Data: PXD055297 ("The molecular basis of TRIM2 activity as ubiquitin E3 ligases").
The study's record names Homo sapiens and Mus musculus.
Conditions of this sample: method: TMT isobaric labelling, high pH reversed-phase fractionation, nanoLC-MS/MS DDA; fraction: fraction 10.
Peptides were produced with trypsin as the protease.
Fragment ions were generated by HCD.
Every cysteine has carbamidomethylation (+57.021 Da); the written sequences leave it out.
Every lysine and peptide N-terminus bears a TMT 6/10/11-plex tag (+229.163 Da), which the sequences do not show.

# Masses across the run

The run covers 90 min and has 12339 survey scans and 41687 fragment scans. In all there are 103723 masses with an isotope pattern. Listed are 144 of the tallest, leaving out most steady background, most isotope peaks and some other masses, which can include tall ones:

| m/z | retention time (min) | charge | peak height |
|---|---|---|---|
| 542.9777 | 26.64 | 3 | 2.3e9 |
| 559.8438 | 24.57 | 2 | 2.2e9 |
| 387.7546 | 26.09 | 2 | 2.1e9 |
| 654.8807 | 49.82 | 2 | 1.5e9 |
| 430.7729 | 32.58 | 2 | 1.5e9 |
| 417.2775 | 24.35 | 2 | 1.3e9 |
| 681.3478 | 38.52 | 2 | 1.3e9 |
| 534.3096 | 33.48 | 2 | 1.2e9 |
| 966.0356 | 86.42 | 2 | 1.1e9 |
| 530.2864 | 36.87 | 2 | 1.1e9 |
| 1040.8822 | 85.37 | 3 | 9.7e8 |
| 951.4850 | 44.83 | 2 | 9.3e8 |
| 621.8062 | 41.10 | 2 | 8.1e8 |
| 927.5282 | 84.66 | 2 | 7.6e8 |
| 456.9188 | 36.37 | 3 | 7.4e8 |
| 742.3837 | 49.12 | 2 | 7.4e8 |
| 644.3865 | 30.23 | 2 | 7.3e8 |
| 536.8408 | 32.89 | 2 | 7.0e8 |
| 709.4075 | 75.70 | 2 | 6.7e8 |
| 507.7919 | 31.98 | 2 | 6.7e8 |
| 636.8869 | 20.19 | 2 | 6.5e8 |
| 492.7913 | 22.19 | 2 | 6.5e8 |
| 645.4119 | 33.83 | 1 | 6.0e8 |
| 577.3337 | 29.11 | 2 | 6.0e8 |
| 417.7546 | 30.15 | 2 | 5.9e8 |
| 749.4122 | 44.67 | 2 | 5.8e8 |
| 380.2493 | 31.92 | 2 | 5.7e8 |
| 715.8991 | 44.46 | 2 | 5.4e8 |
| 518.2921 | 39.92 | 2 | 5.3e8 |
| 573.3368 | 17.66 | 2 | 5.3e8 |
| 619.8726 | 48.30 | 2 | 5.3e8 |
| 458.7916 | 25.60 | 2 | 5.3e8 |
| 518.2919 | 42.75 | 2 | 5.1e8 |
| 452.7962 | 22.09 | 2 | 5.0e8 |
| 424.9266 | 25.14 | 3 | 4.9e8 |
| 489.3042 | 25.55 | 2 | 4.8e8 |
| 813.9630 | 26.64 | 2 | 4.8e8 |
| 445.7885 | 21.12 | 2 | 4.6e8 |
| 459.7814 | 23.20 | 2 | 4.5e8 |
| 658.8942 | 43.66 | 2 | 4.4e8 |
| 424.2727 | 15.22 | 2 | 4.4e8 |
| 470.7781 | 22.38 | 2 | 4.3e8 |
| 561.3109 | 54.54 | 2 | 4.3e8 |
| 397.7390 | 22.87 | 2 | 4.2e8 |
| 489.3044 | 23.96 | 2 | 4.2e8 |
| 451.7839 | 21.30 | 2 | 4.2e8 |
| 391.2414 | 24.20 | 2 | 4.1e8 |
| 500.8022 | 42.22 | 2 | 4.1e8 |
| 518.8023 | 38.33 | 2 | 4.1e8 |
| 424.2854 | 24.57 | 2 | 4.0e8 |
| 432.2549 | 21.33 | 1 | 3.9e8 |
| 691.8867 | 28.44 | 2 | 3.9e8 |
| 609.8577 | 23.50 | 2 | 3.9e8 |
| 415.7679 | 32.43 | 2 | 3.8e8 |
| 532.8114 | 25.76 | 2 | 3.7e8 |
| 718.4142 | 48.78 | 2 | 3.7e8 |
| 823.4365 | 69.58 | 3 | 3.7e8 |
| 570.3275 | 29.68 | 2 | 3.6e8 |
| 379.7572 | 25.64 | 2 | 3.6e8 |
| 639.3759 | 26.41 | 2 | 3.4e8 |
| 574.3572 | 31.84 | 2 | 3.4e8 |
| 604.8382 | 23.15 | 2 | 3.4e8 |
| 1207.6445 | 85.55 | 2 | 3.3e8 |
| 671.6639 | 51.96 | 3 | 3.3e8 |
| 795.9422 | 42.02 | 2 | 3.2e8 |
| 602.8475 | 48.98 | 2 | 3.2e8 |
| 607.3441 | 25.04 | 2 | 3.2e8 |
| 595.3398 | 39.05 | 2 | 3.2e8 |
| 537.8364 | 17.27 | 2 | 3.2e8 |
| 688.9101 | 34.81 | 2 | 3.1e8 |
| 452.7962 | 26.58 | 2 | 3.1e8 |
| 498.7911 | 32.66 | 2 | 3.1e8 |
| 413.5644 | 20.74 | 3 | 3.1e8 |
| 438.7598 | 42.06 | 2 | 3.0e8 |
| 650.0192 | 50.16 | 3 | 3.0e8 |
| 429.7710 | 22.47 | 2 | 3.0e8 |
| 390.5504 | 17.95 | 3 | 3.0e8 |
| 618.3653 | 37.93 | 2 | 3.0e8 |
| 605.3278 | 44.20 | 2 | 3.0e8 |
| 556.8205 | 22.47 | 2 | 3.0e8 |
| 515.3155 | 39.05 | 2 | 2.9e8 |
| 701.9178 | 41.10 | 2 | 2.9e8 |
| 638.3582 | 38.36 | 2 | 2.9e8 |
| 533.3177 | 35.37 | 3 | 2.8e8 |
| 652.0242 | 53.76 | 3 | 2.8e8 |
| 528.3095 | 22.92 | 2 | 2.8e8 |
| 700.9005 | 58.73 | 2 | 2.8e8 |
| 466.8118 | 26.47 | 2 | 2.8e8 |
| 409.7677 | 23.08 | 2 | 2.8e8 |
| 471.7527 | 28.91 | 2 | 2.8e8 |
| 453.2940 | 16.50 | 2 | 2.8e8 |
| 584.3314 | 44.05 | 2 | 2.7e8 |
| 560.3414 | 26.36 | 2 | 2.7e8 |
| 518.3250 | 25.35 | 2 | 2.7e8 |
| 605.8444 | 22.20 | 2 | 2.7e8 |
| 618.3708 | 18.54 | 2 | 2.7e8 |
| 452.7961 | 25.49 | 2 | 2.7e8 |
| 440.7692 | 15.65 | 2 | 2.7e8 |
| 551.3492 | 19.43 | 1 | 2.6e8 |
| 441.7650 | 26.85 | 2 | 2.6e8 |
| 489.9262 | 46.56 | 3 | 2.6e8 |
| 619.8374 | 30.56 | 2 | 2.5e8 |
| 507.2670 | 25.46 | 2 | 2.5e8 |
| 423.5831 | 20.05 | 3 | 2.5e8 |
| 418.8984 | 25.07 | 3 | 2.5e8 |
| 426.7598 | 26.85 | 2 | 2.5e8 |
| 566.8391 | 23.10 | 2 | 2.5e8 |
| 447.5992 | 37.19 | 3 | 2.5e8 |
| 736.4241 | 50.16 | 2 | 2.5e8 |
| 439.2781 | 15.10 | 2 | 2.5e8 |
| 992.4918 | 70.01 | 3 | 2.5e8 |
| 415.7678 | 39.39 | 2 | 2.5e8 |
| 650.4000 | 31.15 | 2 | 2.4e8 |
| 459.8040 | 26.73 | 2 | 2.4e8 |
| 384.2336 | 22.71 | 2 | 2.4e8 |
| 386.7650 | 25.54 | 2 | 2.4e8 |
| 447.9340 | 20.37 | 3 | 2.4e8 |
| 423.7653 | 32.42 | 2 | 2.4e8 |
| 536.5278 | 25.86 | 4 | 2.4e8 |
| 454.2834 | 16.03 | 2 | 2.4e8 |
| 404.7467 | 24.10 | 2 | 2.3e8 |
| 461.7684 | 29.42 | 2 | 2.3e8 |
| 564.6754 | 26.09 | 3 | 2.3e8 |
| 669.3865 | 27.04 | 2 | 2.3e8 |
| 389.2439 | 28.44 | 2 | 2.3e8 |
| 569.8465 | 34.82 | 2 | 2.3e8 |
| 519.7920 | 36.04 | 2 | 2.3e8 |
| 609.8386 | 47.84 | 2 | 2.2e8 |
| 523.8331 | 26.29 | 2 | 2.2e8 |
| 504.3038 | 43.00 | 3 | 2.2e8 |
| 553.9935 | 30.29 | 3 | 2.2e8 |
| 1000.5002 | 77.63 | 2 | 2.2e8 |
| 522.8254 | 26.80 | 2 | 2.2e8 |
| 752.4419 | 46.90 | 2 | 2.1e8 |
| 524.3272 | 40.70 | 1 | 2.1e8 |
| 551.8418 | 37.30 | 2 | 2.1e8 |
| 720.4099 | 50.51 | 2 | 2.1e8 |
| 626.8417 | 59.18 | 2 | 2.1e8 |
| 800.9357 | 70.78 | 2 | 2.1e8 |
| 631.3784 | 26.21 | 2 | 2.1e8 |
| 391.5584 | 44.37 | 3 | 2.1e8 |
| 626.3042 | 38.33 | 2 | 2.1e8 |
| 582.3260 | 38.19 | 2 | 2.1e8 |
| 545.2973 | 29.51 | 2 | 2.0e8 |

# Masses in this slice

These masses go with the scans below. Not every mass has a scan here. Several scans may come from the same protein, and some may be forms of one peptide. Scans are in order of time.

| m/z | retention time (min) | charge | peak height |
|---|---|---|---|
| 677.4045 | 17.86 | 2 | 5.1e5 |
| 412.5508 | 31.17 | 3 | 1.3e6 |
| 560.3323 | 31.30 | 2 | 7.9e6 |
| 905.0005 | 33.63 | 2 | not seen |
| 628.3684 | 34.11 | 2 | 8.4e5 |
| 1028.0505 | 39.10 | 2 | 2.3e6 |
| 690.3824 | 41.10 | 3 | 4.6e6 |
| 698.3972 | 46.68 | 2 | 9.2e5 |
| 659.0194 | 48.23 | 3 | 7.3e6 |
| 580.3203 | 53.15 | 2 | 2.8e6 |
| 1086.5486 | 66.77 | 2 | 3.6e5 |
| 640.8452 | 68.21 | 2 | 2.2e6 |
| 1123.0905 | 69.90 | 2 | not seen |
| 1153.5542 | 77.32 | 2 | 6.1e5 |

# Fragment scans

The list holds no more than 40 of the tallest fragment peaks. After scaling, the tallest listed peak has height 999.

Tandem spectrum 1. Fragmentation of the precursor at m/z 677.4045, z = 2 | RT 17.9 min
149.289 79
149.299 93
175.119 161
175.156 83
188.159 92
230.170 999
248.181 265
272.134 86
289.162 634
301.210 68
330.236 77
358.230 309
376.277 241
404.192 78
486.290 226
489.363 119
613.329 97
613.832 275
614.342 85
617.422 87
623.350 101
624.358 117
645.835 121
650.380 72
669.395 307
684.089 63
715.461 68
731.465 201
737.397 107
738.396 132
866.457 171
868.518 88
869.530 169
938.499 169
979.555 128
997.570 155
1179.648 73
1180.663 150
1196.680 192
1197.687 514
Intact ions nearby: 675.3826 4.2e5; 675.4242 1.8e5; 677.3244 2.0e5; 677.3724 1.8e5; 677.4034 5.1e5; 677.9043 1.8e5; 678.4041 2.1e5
Marked peaks: 376.28 [y1 +K], 489.36 [y2 +L], 617.42 [y3 +Q], 731.47 [y4 +N], 868.52 [y5 +H], 358.23 [b1 +Q], 486.29 [b2 +Q], 623.35 [b3 +H], 737.40 [b4 +N], 979.56 [y6-NH3], 330.24 [a1], 230.17 [whole tag]
Peptide: QQHNQLK
Certainty: almost certain
From: Rab GTPase-binding effector protein 1 (Rabep1, O35551)

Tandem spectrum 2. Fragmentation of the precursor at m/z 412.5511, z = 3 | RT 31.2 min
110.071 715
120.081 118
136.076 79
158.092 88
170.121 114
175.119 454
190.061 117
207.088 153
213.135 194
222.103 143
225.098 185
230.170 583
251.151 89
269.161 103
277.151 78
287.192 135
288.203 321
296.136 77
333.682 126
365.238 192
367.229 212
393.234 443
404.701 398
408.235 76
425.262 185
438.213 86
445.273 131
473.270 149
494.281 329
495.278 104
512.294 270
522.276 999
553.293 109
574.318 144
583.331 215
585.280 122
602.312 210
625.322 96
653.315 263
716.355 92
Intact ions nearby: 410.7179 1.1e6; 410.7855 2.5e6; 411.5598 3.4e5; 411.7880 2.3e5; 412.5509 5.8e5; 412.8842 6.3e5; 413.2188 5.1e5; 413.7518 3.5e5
Marked peaks: 175.12 [y1 +R], 288.20 [y2 +L], 425.26 [y3 +H], 213.14 [y3++], 512.29 [y4 +S], 583.33 [y5 +A], 393.23 [b1 +Y], 522.28 [b2 +E], 653.32 [b3 +M], 158.09 [y1-NH3], 408.24 [y3-NH3], 365.24 [a1], 494.28 [a2], 625.32 [a3], 207.09 [internal SH-H2O], 225.10 [internal SH], 251.15 [internal HL], 296.14 [internal ASH], 110.07 [immonium H], 136.08 [immonium Y], 230.17 [whole tag]
Peptide: YEMASHLR
Certainty: almost certain
From: Profilin-1 (Pfn1, P62962)

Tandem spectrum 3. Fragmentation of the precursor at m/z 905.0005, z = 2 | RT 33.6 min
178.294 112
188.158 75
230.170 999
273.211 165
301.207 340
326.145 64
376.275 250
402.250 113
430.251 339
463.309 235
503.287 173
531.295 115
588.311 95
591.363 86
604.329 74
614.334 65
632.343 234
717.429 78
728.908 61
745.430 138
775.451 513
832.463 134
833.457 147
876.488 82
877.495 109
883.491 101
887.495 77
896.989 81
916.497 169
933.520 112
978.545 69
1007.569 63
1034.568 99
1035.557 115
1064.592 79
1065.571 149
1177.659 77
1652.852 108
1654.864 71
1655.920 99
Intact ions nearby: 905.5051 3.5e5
Marked peaks: 376.28 [y1 +K], 463.31 [y2 +S], 591.36 [y3 +Q], 775.45 [y5 +PS], 876.49 [y6 +T], 1064.59 [y8 +ST], 1177.66 [y9 +L], 301.21 [b1 +A], 430.25 [b2 +E], 531.30 [b3 +T], 632.34 [b4 +T], 745.43 [b5 +L], 832.46 [b6 +S], 933.52 [b7 +T], 1034.57 [b8 +T], 614.33 [b4-H2O], 273.21 [a1], 402.25 [a2], 230.17 [whole tag]
Peptide: AETTLSTTPSQSK
Certainty: almost certain
From: CXADR-like membrane protein (Clmp, Q8R373)

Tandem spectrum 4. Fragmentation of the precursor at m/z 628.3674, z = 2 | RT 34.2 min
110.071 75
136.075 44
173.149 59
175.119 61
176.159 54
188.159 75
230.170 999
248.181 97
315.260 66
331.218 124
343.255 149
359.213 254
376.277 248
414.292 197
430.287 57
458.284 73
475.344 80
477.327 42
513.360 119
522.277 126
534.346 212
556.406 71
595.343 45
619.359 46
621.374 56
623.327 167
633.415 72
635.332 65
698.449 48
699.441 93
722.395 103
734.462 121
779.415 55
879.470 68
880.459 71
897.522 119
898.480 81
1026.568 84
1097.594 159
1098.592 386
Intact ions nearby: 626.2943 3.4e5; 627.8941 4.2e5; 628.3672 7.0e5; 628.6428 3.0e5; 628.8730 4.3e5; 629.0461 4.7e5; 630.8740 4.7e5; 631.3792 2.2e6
Marked peaks: 376.28 [y1 +K], 477.33 [y2 +T], 534.35 [y3 +G], 633.42 [y4 +V], 734.46 [y5 +T], 897.52 [y6 +Y], 359.21 [b1 +E], 522.28 [b2 +Y], 623.33 [b3 +T], 722.40 [b4 +V], 779.42 [b5 +G], 880.46 [b6 +T], 331.22 [a1], 619.36 [parent-H2O++], 136.08 [immonium Y], 230.17 [whole tag]
Peptide: EYTVGTK
Certainty: almost certain
From: CUB and sushi domain-containing protein 2 (CSMD2, Q7Z408, Homo sapiens)

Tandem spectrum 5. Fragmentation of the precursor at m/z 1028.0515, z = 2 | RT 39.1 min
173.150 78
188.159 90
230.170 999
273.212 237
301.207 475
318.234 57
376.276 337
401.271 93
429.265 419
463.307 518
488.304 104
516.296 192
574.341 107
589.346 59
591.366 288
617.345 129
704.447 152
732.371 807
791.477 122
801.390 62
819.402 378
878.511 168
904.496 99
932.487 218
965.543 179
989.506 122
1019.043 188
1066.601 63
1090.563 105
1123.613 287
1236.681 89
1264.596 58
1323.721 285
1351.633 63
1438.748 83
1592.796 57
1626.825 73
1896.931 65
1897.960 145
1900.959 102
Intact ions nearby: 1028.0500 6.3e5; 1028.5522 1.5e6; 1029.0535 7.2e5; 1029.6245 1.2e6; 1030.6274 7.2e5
Marked peaks: 376.28 [y1 +K], 463.31 [y2 +S], 591.37 [y3 +Q], 704.45 [y4 +L], 791.48 [y5 +S], 878.51 [y6 +S], 965.54 [y7 +S], 1066.60 [y8 +T], 1123.61 [y9 +G], 1236.68 [y10 +L], 1323.72 [y11 +S], 1438.75 [y12 +D], 1626.83 [y14 +ST], 301.21 [b1 +A], 429.27 [b2 +Q], 516.30 [b3 +S], 617.35 [b4 +T], 732.37 [b5 +D], 819.40 [b6 +S], 932.49 [b7 +L], 989.51 [b8 +G], 1090.56 [b9 +T], 1592.80 [b14], 574.34 [y3-NH3], 801.39 [b6-H2O], 273.21 [a1], 401.27 [a2], 488.30 [a3], 589.35 [a4], 904.50 [a7], 1019.04 [parent-H2O++], 230.17 [whole tag]
Peptide: AQSTDSLGTSSSLQSK
Certainty: almost certain
From: Rab GTPase-binding effector protein 1 (Rabep1, O35551)

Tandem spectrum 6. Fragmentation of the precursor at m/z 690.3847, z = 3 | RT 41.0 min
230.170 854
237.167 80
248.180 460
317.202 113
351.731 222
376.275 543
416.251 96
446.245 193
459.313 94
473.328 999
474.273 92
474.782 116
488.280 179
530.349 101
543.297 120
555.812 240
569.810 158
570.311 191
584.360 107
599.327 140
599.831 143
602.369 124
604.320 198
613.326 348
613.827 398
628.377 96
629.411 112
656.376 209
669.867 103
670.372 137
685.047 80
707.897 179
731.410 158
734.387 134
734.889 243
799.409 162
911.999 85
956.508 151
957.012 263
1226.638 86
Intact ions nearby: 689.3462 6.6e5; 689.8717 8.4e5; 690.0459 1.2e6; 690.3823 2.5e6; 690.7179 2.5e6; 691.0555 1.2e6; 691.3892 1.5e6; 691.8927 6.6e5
Marked peaks: 376.28 [y1 +K], 473.33 [y2 +P], 237.17 [y2++], 602.37 [y3 +E], 731.41 [y4 +E], 351.73 [b2++ +KD], 416.25 [b3++ +E], 488.28 [b5++ +GS], 569.81 [b6++ +Y], 613.33 [b7++ +S], 669.87 [b8++ +L], 734.39 [b9++ +E], 584.36 [y3-H2O], 604.32 [b7-H2O++], 230.17 [whole tag], 570.31 [b6++ isotope], 613.83 [b7++ isotope], 670.37 [b8++ isotope]
Peptide: KDEGSYSLEEPK
Certainty: almost certain
From: Syndecan-1 (Sdc1, P18828)

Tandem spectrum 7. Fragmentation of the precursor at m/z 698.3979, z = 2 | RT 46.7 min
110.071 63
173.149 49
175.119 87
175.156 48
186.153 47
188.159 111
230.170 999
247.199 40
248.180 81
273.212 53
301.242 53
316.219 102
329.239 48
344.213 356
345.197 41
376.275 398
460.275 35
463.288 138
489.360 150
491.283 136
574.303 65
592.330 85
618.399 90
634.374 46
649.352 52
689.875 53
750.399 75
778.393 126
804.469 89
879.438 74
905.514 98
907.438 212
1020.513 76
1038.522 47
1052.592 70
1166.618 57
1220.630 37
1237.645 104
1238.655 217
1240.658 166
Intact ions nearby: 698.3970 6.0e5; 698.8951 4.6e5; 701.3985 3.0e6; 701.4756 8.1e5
Marked peaks: 376.28 [y1 +K], 489.36 [y2 +I], 618.40 [y3 +E], 804.47 [y5 +GE], 905.51 [y6 +T], 1052.59 [y7 +F], 344.21 [b1 +N], 491.28 [b2 +F], 592.33 [b3 +T], 649.35 [b4 +G], 778.39 [b5 +E], 907.44 [b6 +E], 1020.51 [b7 +I], 316.22 [a1], 463.29 [a2], 750.40 [a5], 879.44 [a6], 230.17 [whole tag]
Peptide: NFTGEEIK
Certainty: almost certain
From: Ornithine transcarbamylase, mitochondrial (OTC, P00480, Homo sapiens)

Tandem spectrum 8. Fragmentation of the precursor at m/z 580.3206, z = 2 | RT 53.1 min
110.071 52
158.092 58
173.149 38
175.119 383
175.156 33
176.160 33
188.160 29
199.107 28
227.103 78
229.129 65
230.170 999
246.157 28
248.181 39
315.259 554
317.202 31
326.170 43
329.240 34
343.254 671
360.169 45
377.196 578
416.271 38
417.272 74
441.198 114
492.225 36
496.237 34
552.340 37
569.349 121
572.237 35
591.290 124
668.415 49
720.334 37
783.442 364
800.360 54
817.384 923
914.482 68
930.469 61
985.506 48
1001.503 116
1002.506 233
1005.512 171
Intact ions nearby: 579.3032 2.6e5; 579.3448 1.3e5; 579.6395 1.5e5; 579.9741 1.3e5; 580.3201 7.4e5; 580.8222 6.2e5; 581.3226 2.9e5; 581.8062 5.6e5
Marked peaks: 175.12 [y1 +R], 246.16 [y2 +A], 377.20 [y3 +M], 492.23 [y4 +D], 591.29 [y5 +V], 720.33 [y6 +E], 817.38 [y7 +P], 343.25 [b1 +I], 569.35 [b3 +PE], 668.42 [b4 +V], 783.44 [b5 +D], 914.48 [b6 +M], 158.09 [y1-NH3], 229.13 [y2-NH3], 360.17 [y3-NH3], 800.36 [y7-NH3], 315.26 [a1], 199.11 [internal PE-CO], 227.10 [internal PE], 326.17 [internal PEV], 441.20 [internal PEVD], 572.24 [internal PEVDM], 230.17 [whole tag]
Peptide: IPEVDMAR
Certainty: almost certain
From: Prosaposin (Psap, Q61207)

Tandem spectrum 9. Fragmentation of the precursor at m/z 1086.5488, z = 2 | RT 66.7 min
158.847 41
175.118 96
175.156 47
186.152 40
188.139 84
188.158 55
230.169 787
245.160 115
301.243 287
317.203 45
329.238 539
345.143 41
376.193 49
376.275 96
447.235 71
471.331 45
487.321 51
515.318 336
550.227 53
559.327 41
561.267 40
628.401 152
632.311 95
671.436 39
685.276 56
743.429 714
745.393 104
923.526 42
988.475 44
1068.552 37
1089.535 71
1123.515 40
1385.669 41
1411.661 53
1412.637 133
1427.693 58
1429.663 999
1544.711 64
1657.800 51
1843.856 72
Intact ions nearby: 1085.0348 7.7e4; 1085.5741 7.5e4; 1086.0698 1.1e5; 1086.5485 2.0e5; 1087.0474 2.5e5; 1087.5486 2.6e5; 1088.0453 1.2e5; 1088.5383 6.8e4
Marked peaks: 175.12 [y1 +R], 376.19 [y3 +NS], 447.24 [y4 +A], 561.27 [y5 +N], 632.31 [y6 +A], 745.39 [y7 +I], 988.48 [y9 +NE], 1089.54 [y10 +T], 1429.66 [y13 +PNE], 1843.86 [y16 +WLD], 329.24 [b1 +V], 515.32 [b2 +W], 628.40 [b3 +L], 743.43 [b4 +D], 1427.69 [b10], 1411.66 [y13-H2O], 1412.64 [y13-NH3], 301.24 [a1], 487.32 [a2], 685.28 [internal PNETNE], 230.17 [whole tag]
Peptide: VWLDPNETNEIANANSR
Certainty: almost certain
From: Large ribosomal subunit protein eL19 (Rpl19, P84099)

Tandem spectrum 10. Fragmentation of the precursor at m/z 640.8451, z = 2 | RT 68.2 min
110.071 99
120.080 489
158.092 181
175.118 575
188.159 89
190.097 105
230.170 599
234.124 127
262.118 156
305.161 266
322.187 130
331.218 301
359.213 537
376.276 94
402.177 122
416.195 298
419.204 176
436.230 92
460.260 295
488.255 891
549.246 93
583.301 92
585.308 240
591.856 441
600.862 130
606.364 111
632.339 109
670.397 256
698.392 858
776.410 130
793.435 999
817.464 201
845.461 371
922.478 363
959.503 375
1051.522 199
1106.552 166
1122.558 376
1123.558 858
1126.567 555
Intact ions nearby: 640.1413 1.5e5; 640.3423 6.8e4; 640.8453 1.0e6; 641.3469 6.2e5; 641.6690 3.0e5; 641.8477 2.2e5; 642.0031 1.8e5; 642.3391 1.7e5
Marked peaks: 175.12 [y1 +R], 322.19 [y2 +F], 436.23 [y3 +N], 583.30 [y4 +F], 793.44 [y6 +PL], 922.48 [y7 +E], 359.21 [b1 +E], 488.26 [b2 +E], 585.31 [b3 +P], 698.39 [b4 +L], 845.46 [b5 +F], 959.50 [b6 +N], 158.09 [y1-NH3], 305.16 [y2-NH3], 419.20 [y3-NH3], 776.41 [y6-NH3], 331.22 [a1], 460.26 [a2], 670.40 [a4], 817.46 [a5], 632.34 [parent-NH3++], 234.12 [internal FN-CO], 262.12 [internal FN], 120.08 [immonium F], 230.17 [whole tag]
Peptide: EEPLFNFR
Certainty: almost certain
From: Gem-associated protein 5 (Gemin5, Q8BX17)

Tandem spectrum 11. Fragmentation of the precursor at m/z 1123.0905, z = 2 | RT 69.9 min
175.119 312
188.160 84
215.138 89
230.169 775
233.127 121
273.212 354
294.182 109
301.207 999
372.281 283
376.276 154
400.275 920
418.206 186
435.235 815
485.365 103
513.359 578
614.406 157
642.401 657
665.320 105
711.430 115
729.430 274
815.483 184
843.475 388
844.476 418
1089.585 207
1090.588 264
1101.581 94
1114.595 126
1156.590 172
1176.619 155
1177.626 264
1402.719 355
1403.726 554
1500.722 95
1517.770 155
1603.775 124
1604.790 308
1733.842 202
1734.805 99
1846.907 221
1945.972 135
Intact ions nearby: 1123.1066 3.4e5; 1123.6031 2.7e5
Marked peaks: 175.12 [y1 +R], 435.24 [y3 +PY], 665.32 [y5 +TE], 1089.59 [y9], 1176.62 [y10 +S], 1402.72 [y12 +PE], 1603.78 [y14 +SN], 301.21 [b1 +A], 400.28 [b2 +V], 513.36 [b3 +L], 642.40 [b4 +E], 729.43 [b5 +S], 843.48 [b6 +N], 1156.59 [b9 +PES], 418.21 [y3-NH3], 711.43 [b5-H2O], 273.21 [a1], 372.28 [a2], 485.37 [a3], 614.41 [a4], 815.48 [a6], 1114.60 [parent-NH3++], 215.14 [internal IT], 230.17 [whole tag], 844.48 [b6 isotope], 1090.59 [y9 isotope], 1403.73 [y12 isotope]
Peptide: AVLESNPESPITITEPYR
Certainty: highly likely
From: Gem-associated protein 5 (Gemin5, Q8BX17)

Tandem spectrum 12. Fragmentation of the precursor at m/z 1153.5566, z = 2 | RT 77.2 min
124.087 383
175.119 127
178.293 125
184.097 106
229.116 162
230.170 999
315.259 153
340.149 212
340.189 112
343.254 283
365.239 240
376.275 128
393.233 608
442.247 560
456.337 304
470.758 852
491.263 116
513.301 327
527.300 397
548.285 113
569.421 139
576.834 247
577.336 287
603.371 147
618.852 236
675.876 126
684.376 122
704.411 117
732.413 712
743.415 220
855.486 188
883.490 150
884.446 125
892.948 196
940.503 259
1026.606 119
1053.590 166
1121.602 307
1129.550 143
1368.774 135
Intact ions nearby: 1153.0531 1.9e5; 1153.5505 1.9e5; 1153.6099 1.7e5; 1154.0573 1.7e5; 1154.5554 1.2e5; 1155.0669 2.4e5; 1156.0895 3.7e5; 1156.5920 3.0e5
Marked peaks: no assignments
Peptide: no confident match

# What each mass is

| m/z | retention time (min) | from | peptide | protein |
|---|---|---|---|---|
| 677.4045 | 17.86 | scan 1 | QQHNQLK | Rabep1 |
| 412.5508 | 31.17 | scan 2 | YEMASHLR | Pfn1 |
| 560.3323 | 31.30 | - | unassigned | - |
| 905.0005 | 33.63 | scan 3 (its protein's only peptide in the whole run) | AETTLSTTPSQSK | Clmp (rests on one peptide) |
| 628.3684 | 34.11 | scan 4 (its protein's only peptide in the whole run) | EYTVGTK | CSMD2 (rests on one peptide) |
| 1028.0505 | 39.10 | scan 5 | AQSTDSLGTSSSLQSK | Rabep1 |
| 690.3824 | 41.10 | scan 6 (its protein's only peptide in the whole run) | KDEGSYSLEEPK | Sdc1 (rests on one peptide) |
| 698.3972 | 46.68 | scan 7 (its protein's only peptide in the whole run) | NFTGEEIK | OTC (rests on one peptide) |
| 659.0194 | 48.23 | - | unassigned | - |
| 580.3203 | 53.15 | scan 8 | IPEVDMAR | Psap |
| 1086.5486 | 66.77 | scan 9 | VWLDPNETNEIANANSR | Rpl19 |
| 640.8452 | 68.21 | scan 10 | EEPLFNFR | Gemin5 |
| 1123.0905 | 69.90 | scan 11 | AVLESNPESPITITEPYR | Gemin5 |
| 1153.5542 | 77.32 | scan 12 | unassigned | - |

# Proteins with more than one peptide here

- Scans 1 and 5: 2 peptides of Rab GTPase-binding effector protein 1 (Rabep1, O35551). These scans cover residues 271-277 and 405-420 of its 862 residues.
- Scans 10 and 11: 2 peptides of Gem-associated protein 5 (Gemin5, Q8BX17). These scans cover residues 616-633 and 672-679 of its 1502 residues.